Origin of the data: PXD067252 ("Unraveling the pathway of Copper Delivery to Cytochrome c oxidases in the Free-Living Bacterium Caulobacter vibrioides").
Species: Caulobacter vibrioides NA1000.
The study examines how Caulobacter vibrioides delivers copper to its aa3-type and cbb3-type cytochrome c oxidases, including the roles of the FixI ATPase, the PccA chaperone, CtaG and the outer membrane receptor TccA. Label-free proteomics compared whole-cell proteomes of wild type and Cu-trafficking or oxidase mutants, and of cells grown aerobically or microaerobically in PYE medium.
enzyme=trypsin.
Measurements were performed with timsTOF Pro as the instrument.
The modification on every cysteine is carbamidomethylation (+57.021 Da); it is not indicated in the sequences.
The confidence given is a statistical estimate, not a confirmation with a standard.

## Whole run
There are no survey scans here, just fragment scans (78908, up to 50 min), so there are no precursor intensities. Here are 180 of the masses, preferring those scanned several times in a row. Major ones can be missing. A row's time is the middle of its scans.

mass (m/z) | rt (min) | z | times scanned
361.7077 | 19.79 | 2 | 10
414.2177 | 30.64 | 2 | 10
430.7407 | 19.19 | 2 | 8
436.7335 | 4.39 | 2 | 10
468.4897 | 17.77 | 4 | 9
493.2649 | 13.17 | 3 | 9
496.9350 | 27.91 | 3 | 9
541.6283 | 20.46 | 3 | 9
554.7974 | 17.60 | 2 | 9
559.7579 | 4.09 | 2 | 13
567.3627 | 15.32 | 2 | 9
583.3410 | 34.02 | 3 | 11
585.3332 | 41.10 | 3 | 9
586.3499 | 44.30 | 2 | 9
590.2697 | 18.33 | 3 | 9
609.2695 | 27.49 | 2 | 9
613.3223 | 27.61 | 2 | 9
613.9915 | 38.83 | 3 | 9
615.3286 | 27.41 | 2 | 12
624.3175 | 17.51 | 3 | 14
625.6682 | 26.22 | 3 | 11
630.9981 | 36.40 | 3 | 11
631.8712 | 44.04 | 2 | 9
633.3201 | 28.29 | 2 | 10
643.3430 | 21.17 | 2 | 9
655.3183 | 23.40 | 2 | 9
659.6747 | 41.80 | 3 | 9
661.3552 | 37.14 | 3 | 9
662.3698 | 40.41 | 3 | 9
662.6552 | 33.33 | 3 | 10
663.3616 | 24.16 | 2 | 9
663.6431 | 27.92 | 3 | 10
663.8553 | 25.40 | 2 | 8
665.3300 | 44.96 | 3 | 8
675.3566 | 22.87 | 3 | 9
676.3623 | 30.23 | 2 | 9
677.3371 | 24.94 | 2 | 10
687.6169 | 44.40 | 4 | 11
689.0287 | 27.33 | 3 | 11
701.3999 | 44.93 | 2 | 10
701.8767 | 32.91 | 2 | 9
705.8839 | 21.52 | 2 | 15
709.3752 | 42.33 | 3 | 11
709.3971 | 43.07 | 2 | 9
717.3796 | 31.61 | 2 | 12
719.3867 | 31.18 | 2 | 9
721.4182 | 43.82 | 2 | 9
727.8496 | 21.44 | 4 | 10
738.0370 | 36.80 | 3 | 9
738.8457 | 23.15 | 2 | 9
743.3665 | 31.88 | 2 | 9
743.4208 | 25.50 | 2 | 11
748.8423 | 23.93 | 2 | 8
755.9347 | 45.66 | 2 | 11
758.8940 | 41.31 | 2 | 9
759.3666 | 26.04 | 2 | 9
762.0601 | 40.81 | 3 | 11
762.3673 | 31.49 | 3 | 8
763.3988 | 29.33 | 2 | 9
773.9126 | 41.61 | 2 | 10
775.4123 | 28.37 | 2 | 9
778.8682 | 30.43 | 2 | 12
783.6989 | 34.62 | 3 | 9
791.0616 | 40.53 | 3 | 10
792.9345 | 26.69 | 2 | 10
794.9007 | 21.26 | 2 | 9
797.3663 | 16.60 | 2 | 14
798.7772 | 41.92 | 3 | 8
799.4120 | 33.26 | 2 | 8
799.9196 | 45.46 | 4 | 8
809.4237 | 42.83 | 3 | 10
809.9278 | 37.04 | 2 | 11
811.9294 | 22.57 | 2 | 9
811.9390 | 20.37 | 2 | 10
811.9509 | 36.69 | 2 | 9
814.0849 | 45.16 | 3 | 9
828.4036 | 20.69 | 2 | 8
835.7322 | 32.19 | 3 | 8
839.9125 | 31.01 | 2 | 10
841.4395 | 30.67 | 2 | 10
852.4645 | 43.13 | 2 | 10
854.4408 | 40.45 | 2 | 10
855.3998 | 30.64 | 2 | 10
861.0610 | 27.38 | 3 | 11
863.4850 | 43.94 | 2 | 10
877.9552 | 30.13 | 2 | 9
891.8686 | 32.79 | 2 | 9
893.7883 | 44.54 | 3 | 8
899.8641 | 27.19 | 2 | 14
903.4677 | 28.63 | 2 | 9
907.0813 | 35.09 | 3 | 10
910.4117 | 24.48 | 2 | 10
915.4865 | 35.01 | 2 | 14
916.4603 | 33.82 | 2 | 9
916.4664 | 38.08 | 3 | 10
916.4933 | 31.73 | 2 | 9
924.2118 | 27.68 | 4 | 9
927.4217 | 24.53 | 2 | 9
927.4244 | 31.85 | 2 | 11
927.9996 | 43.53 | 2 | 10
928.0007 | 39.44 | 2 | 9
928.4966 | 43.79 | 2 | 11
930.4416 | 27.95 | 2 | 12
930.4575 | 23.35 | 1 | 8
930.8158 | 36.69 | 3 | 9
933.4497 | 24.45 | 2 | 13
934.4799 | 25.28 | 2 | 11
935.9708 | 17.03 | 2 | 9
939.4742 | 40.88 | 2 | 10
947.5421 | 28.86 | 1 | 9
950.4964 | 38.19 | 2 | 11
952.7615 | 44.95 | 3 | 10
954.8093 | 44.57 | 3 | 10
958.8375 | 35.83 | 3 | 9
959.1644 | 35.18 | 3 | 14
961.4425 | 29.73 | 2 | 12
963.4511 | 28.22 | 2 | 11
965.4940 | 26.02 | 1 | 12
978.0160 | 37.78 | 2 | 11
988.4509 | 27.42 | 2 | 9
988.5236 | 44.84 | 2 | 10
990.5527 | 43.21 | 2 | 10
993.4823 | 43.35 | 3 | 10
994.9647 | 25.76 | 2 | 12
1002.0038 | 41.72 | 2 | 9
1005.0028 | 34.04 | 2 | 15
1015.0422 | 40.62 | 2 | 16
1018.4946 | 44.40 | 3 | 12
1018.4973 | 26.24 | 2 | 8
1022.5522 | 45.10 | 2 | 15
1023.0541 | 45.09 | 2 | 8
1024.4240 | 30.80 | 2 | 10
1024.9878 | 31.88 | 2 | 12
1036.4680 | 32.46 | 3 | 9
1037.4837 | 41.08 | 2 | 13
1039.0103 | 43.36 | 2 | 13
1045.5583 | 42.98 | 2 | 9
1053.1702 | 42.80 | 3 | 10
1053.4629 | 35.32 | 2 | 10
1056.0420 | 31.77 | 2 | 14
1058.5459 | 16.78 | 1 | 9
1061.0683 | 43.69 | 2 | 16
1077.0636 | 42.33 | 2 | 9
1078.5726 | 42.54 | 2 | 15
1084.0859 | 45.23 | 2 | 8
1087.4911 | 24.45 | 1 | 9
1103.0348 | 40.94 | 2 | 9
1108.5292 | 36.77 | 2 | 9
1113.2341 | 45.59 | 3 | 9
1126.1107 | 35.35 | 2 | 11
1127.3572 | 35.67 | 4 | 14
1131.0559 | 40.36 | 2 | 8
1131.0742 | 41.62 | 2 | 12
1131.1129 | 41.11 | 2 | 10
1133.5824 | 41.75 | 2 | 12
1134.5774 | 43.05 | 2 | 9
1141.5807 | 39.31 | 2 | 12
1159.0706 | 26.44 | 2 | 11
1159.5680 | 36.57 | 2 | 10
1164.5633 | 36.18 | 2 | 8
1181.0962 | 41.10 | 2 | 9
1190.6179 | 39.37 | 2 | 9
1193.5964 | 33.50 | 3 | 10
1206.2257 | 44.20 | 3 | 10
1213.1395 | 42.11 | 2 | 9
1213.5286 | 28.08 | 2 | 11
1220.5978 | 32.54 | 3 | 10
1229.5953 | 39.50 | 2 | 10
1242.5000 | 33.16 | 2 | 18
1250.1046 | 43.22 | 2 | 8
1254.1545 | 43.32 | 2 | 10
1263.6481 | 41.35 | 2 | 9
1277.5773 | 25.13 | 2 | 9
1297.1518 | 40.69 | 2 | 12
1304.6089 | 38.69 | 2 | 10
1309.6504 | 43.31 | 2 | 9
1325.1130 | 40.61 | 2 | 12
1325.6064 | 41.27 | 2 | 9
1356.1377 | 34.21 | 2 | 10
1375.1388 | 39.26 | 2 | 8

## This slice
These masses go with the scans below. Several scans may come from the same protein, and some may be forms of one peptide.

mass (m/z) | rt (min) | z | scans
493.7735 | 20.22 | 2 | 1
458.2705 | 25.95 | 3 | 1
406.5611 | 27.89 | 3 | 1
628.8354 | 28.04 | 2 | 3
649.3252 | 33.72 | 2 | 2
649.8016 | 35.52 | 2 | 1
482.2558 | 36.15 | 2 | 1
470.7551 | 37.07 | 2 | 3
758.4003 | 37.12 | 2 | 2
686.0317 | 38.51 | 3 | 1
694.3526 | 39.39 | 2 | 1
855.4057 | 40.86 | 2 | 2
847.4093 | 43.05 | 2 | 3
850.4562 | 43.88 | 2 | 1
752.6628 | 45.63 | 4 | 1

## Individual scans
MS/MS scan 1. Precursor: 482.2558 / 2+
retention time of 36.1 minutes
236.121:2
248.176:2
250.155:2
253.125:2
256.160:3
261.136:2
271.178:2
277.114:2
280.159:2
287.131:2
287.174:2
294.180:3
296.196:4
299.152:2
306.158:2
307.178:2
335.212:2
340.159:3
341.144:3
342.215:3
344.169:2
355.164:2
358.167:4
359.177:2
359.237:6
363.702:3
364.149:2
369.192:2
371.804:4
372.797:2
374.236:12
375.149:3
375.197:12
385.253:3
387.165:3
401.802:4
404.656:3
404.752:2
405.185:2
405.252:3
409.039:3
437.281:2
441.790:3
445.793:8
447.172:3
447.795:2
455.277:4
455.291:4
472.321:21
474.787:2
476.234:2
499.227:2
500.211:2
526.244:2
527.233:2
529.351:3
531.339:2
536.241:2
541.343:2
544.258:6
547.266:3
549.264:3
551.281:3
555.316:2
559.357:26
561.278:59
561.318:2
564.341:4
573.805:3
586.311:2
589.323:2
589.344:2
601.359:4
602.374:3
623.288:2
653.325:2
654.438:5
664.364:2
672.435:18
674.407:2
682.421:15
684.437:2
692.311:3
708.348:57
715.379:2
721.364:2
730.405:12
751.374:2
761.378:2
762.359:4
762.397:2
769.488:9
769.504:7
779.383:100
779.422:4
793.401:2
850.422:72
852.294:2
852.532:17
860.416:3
Interpreted peaks:
375.197,y3 +AER
561.278,y4 +W
708.348,y5 +F
779.383,y6 +A
850.422,y7 +A
761.378,y6-H2O
762.359,y6-NH3
387.165,internal WAE
Peptide: LAAFWAER - 0.99
Protein: Glutathione S-transferase (CCNA_00260, A0A0H3C456)

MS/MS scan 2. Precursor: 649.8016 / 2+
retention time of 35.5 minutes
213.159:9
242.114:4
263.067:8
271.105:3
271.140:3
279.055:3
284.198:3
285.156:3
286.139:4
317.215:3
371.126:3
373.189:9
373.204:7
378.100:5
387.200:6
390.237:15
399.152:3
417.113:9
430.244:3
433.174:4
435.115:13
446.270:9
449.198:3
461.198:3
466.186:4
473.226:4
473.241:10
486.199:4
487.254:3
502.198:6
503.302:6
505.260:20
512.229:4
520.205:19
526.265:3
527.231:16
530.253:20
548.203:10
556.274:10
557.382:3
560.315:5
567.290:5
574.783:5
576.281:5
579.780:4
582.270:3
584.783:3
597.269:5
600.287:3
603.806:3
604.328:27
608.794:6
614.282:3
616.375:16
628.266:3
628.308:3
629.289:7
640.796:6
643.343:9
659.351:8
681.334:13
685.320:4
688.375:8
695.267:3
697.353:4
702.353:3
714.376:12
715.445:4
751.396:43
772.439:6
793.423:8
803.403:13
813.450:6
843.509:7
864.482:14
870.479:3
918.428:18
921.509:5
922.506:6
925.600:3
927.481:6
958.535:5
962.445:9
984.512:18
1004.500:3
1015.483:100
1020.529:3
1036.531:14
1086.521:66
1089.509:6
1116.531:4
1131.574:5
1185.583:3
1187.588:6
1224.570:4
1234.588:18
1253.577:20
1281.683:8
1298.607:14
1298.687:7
Interpreted peaks:
390.237,y4
505.260,y5 +D
604.328,y6 +V
751.396,y7 +F
864.482,y8 +L
921.509,y9 +G
1036.531,y10 +D
263.067,b2 +DM[Oxidation]
378.100,b3 +D
435.115,b4 +G
548.203,b5 +L
695.267,b6 +F
373.204,y4-NH3
487.254,y5-H2O
417.113,b4-H2O
520.205,a5
640.796,parent-H2O²⁺
286.139,internal DGL
433.174,internal M[Oxidation]DGL
Peptide: DM[Oxidation]DGLFVDSVGK - 0.99
Protein: Lipopolysaccharide export system ATP-binding protein LptB (CCNA_03714, A0A0H3CCX7)

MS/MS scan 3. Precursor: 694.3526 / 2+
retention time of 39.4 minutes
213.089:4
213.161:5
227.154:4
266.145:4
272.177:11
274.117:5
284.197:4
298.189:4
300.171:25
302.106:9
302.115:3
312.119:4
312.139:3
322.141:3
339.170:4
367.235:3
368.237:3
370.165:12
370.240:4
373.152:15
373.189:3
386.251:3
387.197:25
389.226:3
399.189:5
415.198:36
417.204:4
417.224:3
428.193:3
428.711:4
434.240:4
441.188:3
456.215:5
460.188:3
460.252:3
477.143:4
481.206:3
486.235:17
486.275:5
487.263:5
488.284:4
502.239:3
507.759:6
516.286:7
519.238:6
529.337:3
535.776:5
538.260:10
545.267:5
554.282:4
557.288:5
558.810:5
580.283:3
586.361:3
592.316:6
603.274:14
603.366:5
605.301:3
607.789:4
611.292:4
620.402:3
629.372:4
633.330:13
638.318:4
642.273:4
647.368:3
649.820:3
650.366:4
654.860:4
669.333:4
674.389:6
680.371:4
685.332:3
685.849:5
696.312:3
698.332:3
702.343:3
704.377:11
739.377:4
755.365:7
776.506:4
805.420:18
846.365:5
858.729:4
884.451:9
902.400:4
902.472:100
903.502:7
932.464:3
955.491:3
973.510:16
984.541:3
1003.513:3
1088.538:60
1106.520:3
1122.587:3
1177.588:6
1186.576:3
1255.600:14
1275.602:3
Interpreted peaks:
387.197,y3 +PDR
633.330,y5 +FV
704.377,y6 +A
805.420,y7 +T
902.472,y8 +P
973.510,y9 +A
487.263,y9²⁺
1088.538,y10 +D
300.171,b2 +LW
415.198,b3 +D
486.235,b4 +A
955.491,y9-H2O
272.177,a2
213.089,internal PD
274.117,internal WD-CO
302.115,internal WD
373.152,internal WDA
516.286,internal PTAFV
Peptide: LWDAPTAFVPDR - 0.99
Protein: Cytochrome P450 family protein (CCNA_03092, A0A0H3CCC4)

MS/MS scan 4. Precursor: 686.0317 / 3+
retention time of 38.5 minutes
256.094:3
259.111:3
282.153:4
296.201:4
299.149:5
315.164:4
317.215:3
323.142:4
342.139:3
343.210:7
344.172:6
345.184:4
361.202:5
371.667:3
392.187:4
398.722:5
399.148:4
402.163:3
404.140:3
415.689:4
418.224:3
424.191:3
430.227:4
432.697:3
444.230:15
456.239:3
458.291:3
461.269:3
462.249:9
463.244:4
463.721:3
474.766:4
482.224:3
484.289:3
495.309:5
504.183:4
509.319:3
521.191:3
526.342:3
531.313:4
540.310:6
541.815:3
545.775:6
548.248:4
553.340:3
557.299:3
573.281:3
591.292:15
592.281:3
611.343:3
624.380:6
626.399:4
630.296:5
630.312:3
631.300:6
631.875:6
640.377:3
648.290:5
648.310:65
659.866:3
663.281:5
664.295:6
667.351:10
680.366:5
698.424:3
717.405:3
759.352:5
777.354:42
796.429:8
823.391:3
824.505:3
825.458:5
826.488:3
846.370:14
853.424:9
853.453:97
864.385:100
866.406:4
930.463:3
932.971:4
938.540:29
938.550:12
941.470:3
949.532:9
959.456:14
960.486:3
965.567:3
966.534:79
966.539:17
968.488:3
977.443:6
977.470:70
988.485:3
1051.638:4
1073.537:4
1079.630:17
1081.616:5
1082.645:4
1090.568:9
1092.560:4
Interpreted peaks:
361.202,y2 +WR
462.249,y3 +T
591.292,y4 +E
648.310,y5 +G
777.354,y6 +E
864.385,y7 +S
432.697,y7²⁺
977.470,y8 +L
1090.568,y9 +L
545.775,y9²⁺
343.210,b3 +SVR
553.340,b5 +PI
624.380,b6 +A
796.429,b8 +GD
398.722,b8²⁺
853.453,b9 +G
966.539,b10 +L
1079.630,b11 +L
540.310,b11²⁺
640.377,b13²⁺ +LS
344.172,y2-NH3
444.230,y3-H2O
573.281,y4-H2O
630.296,y5-H2O
759.352,y6-H2O
846.370,y7-H2O
424.191,y7-NH3²⁺
959.456,y8-H2O
1073.537,y9-NH3
418.224,b9-H2O²⁺
474.766,b10-H2O²⁺
531.313,b11-H2O²⁺
932.971,b18-NH3²⁺
825.458,a9
938.540,a10
680.366,parent-NH3³⁺
Peptide: SVRPIAGDGLLLSEGETWR - 0.99
Protein: Cytochrome P450 family protein (CCNA_03092, A0A0H3CCC4)

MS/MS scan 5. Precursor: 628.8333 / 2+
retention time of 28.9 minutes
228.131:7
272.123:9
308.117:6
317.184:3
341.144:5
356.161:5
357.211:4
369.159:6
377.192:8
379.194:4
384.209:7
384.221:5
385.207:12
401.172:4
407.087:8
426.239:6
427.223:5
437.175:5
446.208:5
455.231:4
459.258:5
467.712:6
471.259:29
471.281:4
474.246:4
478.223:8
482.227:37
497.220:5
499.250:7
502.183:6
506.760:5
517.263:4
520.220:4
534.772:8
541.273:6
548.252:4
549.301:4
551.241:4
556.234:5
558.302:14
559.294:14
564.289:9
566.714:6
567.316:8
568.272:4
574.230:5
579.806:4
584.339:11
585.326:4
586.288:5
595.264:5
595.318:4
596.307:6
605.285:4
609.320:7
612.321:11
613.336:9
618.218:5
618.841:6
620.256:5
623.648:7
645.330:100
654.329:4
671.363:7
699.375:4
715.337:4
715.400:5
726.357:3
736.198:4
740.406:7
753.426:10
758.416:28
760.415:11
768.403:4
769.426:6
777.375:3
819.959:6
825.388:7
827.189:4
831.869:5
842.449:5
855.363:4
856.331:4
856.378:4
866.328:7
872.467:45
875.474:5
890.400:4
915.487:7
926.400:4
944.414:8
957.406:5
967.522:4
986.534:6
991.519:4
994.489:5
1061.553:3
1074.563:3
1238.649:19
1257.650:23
Interpreted peaks:
471.259,y5
558.302,y6 +S
645.330,y7 +S
758.416,y8 +L
872.467,y9 +N
272.123,b3 +VGD
385.207,b4 +L
499.250,b5 +N
699.375,b7 +LS
541.273,y6-NH3
740.406,y8-H2O
967.522,y10-H2O
482.227,b5-NH3
595.318,b6-NH3
768.403,b8-H2O
994.489,b11-NH3
357.211,a4
Peptide: VGDLNLSSPAGAR - 0.99
Protein: UrcA family protein (CCNA_01185, A0A0H3C7I4)

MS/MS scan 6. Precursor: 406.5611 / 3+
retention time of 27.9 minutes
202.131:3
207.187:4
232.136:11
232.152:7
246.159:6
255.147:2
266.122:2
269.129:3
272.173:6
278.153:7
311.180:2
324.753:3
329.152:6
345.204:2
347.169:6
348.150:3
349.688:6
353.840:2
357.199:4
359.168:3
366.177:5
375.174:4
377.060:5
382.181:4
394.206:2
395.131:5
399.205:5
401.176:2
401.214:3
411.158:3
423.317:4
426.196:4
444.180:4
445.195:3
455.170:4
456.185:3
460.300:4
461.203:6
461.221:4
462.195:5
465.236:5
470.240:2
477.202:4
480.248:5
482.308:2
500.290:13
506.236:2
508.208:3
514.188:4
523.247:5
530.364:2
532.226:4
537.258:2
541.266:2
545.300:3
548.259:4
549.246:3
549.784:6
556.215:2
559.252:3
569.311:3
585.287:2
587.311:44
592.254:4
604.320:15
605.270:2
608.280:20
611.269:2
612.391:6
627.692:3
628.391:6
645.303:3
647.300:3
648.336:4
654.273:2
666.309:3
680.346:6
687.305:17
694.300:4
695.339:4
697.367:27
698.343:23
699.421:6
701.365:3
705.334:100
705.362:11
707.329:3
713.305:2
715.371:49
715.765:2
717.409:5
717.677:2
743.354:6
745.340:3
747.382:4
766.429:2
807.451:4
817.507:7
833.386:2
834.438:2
Interpreted peaks:
232.136,y2 +GR
347.169,y3 +D
461.203,y4 +N
608.280,y5 +F
705.334,y6 +P
329.152,y3-H2O
444.180,y4-NH3
Peptide: LSALKPFNDGR - 0.90
Protein: Methyl-accepting chemotaxis protein (CCNA_02935, A0A0H3CDH1)

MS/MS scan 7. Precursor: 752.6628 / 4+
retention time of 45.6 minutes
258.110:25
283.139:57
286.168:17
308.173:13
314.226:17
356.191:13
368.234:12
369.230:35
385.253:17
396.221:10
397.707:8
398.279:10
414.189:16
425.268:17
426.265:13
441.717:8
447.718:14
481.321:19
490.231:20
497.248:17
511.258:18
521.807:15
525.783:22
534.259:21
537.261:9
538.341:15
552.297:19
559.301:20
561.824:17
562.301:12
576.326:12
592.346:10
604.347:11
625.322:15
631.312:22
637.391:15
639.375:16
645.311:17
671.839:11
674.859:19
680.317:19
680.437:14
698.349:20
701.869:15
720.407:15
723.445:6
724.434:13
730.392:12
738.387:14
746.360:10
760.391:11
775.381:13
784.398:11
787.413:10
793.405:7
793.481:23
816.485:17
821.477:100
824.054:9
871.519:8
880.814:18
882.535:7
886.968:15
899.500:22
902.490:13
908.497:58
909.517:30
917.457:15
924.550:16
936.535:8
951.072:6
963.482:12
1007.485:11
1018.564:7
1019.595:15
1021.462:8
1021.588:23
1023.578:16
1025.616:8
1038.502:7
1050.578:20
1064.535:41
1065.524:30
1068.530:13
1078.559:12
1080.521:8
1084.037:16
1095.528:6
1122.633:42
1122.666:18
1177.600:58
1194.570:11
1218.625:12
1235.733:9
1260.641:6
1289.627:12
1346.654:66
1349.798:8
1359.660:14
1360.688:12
Interpreted peaks:
425.268,y3 +IHR
538.341,y4 +L
724.434,y5 +W
821.477,y6 +P
908.497,y7 +S
1021.588,y8 +I
1122.633,y9 +T
561.824,y9²⁺
1235.733,y10 +I
936.535,y26³⁺
886.968,b18²⁺
1050.578,b21²⁺ +ITI
1359.660,b14-H2O
283.139,internal PGQ
308.173,internal HAV
Peptide: EAIGPDTVMGHAVVPGQIITISPWLIHR - 0.90
Protein: Cytochrome P450 family protein (CCNA_03092, A0A0H3CCC4)

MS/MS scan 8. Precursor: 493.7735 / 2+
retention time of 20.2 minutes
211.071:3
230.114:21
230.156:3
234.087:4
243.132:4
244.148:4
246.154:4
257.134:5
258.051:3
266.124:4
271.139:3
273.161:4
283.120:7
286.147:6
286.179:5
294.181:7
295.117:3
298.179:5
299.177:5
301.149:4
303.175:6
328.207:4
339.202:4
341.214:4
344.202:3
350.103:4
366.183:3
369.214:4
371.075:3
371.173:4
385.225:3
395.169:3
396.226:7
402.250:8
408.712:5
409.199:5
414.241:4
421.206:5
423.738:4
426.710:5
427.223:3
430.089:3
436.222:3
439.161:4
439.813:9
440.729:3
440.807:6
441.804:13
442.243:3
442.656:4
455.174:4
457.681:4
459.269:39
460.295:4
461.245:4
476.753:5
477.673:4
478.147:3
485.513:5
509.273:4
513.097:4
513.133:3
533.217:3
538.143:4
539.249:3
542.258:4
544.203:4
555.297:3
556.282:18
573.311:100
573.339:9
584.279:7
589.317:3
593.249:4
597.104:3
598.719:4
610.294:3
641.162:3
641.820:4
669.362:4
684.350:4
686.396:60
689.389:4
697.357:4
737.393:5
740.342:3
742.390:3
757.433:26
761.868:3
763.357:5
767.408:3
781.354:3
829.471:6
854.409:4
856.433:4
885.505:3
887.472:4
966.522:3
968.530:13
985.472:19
Interpreted peaks:
303.175,y3 +AGR
402.250,y4 +V
459.269,y5 +G
573.311,y6 +N
686.396,y7 +L
757.433,y8 +A
885.505,y10 +GA
230.114,b3 +TGA
301.149,b4 +A
414.241,b5 +L
286.147,y3-NH3
385.225,y4-NH3
442.243,y5-NH3
556.282,y6-NH3
669.362,y7-NH3
396.226,b5-H2O
737.393,b9-H2O
271.139,internal NGV
Peptide: TGAALNGVAGR - 0.99
Protein: Methyl-accepting chemotaxis protein (CCNA_02935, A0A0H3CDH1)

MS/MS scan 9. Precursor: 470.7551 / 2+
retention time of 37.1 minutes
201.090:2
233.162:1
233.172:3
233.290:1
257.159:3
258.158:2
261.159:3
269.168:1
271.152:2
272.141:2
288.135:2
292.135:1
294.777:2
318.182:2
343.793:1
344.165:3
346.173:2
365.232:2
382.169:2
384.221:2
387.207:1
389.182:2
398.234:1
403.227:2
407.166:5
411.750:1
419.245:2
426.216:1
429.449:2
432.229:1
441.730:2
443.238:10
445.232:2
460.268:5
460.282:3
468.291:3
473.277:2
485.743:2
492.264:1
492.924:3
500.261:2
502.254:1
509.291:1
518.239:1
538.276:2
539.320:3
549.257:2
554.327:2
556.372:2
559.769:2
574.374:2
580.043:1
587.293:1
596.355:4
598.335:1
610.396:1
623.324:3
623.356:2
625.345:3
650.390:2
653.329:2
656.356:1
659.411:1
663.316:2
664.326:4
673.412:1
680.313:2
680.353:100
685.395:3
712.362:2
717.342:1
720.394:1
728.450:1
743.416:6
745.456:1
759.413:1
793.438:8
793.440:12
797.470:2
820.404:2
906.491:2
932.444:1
Interpreted peaks:
460.268,y3 +WVR
680.353,y5 +GY
793.438,y6 +I
261.159,b2 +FI
318.182,b3 +G
257.159,y2-NH3
443.238,y3-NH3
233.162,a2
Peptide: FIGYWVR - 0.95
Protein: Methyl-accepting chemotaxis protein (CCNA_02935, A0A0H3CDH1)

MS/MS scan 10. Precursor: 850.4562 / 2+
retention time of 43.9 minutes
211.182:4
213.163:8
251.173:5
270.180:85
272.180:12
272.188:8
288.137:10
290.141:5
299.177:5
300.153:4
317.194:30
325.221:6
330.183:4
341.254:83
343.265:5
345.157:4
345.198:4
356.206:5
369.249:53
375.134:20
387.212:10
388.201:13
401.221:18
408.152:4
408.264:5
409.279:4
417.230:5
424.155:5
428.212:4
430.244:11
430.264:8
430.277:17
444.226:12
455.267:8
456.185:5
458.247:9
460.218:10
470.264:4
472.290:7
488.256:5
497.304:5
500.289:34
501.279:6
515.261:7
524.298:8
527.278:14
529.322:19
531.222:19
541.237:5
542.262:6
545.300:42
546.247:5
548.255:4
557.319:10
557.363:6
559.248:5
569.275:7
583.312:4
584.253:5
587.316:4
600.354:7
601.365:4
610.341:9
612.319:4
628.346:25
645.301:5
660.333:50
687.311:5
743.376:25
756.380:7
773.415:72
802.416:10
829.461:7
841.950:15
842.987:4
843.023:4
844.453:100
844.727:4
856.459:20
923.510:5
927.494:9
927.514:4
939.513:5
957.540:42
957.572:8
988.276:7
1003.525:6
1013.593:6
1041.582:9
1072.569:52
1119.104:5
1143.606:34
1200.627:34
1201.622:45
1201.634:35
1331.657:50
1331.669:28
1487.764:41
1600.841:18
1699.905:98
Interpreted peaks:
317.194,y3 +AAR
430.277,y4 +I
545.300,y5 +D
660.333,y6 +D
773.415,y7 +L
844.453,y8 +A
957.540,y9 +L
1072.569,y10 +D
1143.606,y11 +A
1200.627,y12 +G
1331.657,y13 +M
1487.764,y15 +GV
1600.841,y16 +I
213.163,b2 +VI
270.180,b3 +G
369.249,b4 +V
500.289,b5 +M
557.319,b6 +G
628.346,b7 +A
743.376,b8 +D
856.459,b9 +L
927.494,b10 +A
756.380,y7-NH3
939.513,y9-H2O
470.264,y9-H2O²⁺
610.341,b7-H2O
341.254,a4
600.354,a7
841.950,parent-NH3²⁺
1699.905,parent
288.137,internal GVM
345.157,internal GVMG
375.134,internal MGAD
401.221,internal IGVM
1201.622,y12 iso1
1201.634,y12 iso1
Peptide: VIGVMGADLALDDIAAR - 0.99
Protein: Methyl-accepting chemotaxis protein (CCNA_02935, A0A0H3CDH1)

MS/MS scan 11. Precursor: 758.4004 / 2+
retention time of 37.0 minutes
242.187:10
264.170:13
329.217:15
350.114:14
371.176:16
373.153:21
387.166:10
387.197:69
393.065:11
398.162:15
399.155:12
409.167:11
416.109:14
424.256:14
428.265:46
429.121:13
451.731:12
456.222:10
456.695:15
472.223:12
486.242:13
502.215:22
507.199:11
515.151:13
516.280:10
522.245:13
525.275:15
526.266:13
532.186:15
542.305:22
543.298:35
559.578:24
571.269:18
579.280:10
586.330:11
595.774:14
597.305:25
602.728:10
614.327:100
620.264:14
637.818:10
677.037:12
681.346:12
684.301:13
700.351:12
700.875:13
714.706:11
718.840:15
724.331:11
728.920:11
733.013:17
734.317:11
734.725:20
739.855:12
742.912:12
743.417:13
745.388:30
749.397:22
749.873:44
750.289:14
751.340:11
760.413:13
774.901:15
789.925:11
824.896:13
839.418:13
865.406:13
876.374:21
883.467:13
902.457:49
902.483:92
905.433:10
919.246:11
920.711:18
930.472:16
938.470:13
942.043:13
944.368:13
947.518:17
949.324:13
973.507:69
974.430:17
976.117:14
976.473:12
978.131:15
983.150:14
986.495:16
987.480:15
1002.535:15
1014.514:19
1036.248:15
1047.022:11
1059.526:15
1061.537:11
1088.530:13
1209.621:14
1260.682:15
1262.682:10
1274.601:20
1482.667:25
Relative to scan 3, the neutral mass is about 128.10 Da heavier. Recurring here: scan 3's y3, y8, y9 and y10. Moved by the same mass: that scan's b2 to 428.265 (b3 here), b3 to 543.298 (b4 here), b4 to 614.327 (b5 here).
Interpreted peaks:
387.197,y3 +PDR
902.483,y8
973.507,y9 +A
1088.530,y10 +D
1274.601,y11 +W
637.818,y11²⁺
242.187,b2 +KL
428.265,b3 +W
543.298,b4 +D
614.327,b5 +A
883.467,b8 +PTA
525.275,b4-H2O
526.266,b4-NH3
597.305,b5-NH3
1209.621,b11-NH3
586.330,a5
749.397,parent-H2O²⁺
373.153,internal WDA
516.280,internal PTAFV
Peptide: KLWDAPTAFVPDR - 0.99
Protein: Cytochrome P450 family protein (CCNA_03092, A0A0H3CCC4)

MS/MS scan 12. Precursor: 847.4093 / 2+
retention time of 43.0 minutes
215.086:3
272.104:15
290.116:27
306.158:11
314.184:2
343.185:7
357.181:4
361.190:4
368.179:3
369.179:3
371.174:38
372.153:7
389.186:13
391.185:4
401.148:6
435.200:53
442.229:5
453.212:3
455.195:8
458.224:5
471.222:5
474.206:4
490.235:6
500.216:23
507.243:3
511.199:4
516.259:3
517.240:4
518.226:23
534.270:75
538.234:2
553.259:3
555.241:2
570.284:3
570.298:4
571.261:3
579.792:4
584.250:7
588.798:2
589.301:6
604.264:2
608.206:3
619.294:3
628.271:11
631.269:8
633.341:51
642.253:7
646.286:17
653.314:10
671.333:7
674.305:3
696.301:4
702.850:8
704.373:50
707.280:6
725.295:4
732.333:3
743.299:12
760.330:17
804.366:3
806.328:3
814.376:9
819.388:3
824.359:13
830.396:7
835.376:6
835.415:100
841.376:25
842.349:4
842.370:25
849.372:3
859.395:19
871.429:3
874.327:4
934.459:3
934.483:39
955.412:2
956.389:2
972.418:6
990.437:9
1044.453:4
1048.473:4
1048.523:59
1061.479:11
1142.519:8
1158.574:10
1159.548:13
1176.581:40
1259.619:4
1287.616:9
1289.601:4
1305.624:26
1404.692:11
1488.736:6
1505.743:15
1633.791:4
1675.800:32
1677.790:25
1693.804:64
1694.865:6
Interpreted peaks:
306.158,y2 +MR
435.200,y3 +E
534.270,y4 +V
633.341,y5 +V
704.373,y6 +A
835.415,y7 +M
934.483,y8 +V
1048.523,y9 +N
1176.581,y10 +Q
588.798,y10²⁺
1305.624,y11 +E
653.314,y11²⁺
1404.692,y12 +V
702.850,y12²⁺
1505.743,y13 +T
290.116,b3 +GMT
389.186,b4 +V
518.226,b5 +E
646.286,b6 +Q
760.330,b7 +N
859.395,b8 +V
990.437,b9 +M
1061.479,b10 +A
1259.619,b12 +VV
516.259,y4-H2O
517.240,y4-NH3
1158.574,y10-H2O
1159.548,y10-NH3
579.792,y10-H2O²⁺
1287.616,y11-H2O
272.104,b3-H2O
371.174,b4-H2O
500.216,b5-H2O
628.271,b6-H2O
743.299,b7-NH3
842.370,b8-NH3
972.418,b9-H2O
1044.453,b10-NH3
361.190,a4
490.235,a5
732.333,a7
1693.804,parent
372.153,internal EQN
458.224,internal TVEQ
471.222,internal VEQN
Peptide: GMTVEQNVMAVVEMR - 0.99
Protein: Lipopolysaccharide export system ATP-binding protein LptB (CCNA_03714, A0A0H3CCX7)

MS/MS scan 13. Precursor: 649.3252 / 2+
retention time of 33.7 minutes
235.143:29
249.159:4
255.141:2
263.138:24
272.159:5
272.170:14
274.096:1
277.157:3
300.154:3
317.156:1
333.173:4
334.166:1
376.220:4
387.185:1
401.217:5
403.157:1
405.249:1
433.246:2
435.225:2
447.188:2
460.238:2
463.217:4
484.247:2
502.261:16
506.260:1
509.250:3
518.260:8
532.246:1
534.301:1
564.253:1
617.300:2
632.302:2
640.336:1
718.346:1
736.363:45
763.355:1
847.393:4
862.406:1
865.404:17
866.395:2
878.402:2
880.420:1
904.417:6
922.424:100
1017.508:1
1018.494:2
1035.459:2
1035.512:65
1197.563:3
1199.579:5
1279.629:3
Interpreted peaks:
272.170,y2 +PR
401.217,y3 +E
502.261,y4 +T
736.363,y6 +SF
865.404,y7 +E
922.424,y8 +G
1035.512,y9 +L
518.260,y9²⁺
263.138,b2 +VY
376.220,b3 +L
433.246,b4 +G
255.141,y2-NH3
484.247,y4-H2O
632.302,y5-NH3
718.346,y6-H2O
847.393,y7-H2O
904.417,y8-H2O
1017.508,y9-H2O
1018.494,y9-NH3
509.250,y9-H2O²⁺
235.143,a2
405.249,a4
249.159,internal YL-CO
277.157,internal YL
300.154,internal LGE
387.185,internal LGES
463.217,internal YLGE
Peptide: VYLGESFTEPR - 0.99
Protein: Lipopolysaccharide export system ATP-binding protein LptB (CCNA_03714, A0A0H3CCX7)

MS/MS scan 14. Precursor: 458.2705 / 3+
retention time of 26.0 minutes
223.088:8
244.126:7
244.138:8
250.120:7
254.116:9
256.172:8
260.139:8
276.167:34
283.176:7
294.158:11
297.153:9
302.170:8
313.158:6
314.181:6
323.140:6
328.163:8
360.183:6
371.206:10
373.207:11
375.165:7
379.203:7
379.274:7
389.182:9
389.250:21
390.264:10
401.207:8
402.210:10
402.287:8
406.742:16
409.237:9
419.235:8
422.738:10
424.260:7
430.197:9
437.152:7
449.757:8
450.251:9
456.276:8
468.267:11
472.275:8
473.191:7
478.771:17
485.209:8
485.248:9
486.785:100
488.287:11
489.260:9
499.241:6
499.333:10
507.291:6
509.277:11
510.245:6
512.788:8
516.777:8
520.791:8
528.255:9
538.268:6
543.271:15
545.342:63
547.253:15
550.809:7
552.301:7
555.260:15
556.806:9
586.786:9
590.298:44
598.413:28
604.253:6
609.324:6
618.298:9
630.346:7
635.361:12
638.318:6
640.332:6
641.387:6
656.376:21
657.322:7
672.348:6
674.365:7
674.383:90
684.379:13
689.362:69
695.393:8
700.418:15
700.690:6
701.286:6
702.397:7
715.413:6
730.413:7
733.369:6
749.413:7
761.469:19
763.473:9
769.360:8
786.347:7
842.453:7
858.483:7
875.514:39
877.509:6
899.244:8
Interpreted peaks:
499.333,y4
598.413,y5 +V
761.469,y6 +Y
875.514,y7 +N
486.785,y8²⁺ +P
858.483,y7-NH3
Peptide: ILSSPNYVRPVK - 0.90
Protein: Cytochrome P450 family protein (CCNA_03092, A0A0H3CCC4)

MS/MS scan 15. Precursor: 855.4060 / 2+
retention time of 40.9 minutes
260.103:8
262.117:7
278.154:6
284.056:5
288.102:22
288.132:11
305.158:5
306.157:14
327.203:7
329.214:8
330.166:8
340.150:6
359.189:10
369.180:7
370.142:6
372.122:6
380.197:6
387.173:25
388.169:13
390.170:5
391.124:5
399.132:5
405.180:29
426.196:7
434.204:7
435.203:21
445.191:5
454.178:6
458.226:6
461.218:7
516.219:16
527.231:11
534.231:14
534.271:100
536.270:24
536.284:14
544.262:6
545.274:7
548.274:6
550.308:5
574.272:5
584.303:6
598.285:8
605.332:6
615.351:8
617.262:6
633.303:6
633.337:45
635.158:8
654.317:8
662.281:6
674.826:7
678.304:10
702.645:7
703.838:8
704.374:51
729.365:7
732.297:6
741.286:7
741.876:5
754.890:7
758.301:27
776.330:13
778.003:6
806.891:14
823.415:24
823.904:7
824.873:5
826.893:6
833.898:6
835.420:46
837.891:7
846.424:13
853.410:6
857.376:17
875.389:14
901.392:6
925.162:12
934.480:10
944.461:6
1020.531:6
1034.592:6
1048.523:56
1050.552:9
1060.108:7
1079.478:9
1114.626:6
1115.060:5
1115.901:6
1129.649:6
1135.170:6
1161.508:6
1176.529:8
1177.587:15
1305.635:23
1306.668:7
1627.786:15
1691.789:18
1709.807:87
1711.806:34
Compared with scan 12, the neutral mass is about 15.99 Da heavier. The peaks in common include that scan's y3, y4, y5, y6, y7, y8, y9 and y11. Moved by the same mass: that scan's b4 to 405.180, b5 to 534.231, b6 to 662.281, b7 to 776.330, b8 to 875.389.
Interpreted peaks:
306.157,y2 +MR
435.203,y3 +E
534.271,y4 +V
633.337,y5 +V
704.374,y6 +A
835.420,y7 +M
934.480,y8 +V
1048.523,y9 +N
1305.635,y11 +EQ
826.893,y14²⁺ +M[Oxidation]TV
405.180,b4
534.231,b5 +E
662.281,b6 +Q
776.330,b7 +N
875.389,b8 +V
1176.529,b11 +MAV
288.102,b3-H2O
387.173,b4-H2O
516.219,b5-H2O
598.285,b6-CH4SO
758.301,b7-H2O
857.376,b8-H2O
1709.807,parent
330.166,internal TVE
458.226,internal TVEQ
Peptide: GM[Oxidation]TVEQNVMAVVEMR - 0.99
Protein: Lipopolysaccharide export system ATP-binding protein LptB (CCNA_03714, A0A0H3CCX7)

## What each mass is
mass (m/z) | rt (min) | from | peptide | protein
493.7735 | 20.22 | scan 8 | TGAALNGVAGR | Methyl-accepting chemotaxis protein (A0A0H3CDH1)
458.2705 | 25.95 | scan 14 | ILSSPNYVRPVK | Cytochrome P450 family protein (A0A0H3CCC4)
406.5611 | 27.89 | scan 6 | LSALKPFNDGR | Methyl-accepting chemotaxis protein (A0A0H3CDH1)
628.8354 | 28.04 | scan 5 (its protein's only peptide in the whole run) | VGDLNLSSPAGAR | UrcA family protein (A0A0H3C7I4) (rests on one peptide)
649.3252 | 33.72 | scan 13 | VYLGESFTEPR | Lipopolysaccharide export system ATP-binding protein LptB (A0A0H3CCX7)
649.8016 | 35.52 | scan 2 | DM[Oxidation]DGLFVDSVGK | Lipopolysaccharide export system ATP-binding protein LptB (A0A0H3CCX7)
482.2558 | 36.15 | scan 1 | LAAFWAER | Glutathione S-transferase (A0A0H3C456)
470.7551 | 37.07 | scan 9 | FIGYWVR | Methyl-accepting chemotaxis protein (A0A0H3CDH1)
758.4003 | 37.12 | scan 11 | KLWDAPTAFVPDR | Cytochrome P450 family protein (A0A0H3CCC4)
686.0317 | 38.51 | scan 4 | SVRPIAGDGLLLSEGETWR | Cytochrome P450 family protein (A0A0H3CCC4)
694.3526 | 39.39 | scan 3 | LWDAPTAFVPDR | Cytochrome P450 family protein (A0A0H3CCC4)
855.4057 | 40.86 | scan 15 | GM[Oxidation]TVEQNVMAVVEMR | Lipopolysaccharide export system ATP-binding protein LptB (A0A0H3CCX7)
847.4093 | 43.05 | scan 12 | GMTVEQNVMAVVEMR | Lipopolysaccharide export system ATP-binding protein LptB (A0A0H3CCX7)
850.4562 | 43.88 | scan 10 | VIGVMGADLALDDIAAR | Methyl-accepting chemotaxis protein (A0A0H3CDH1)
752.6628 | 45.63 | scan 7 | EAIGPDTVMGHAVVPGQIITISPWLIHR | Cytochrome P450 family protein (A0A0H3CCC4)

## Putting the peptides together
- Scans 2, 12, 13 and 15: 3 peptides of Lipopolysaccharide export system ATP-binding protein LptB (CCNA_03714, A0A0H3CCX7). These scans cover residues 7-18, 99-113 and 239-249 of its 252 residues.
- Scans 3, 4, 7, 11 and 14: 5 peptides of Cytochrome P450 family protein (CCNA_03092, A0A0H3CCC4). These scans cover residues 75-86, 90-108, 340-367 and 370-382 of its 458 residues.
- Scans 6, 8, 9 and 10: 4 peptides of Methyl-accepting chemotaxis protein (CCNA_02935, A0A0H3CDH1). These scans cover residues 140-146, 209-236 and 649-659 of its 737 residues.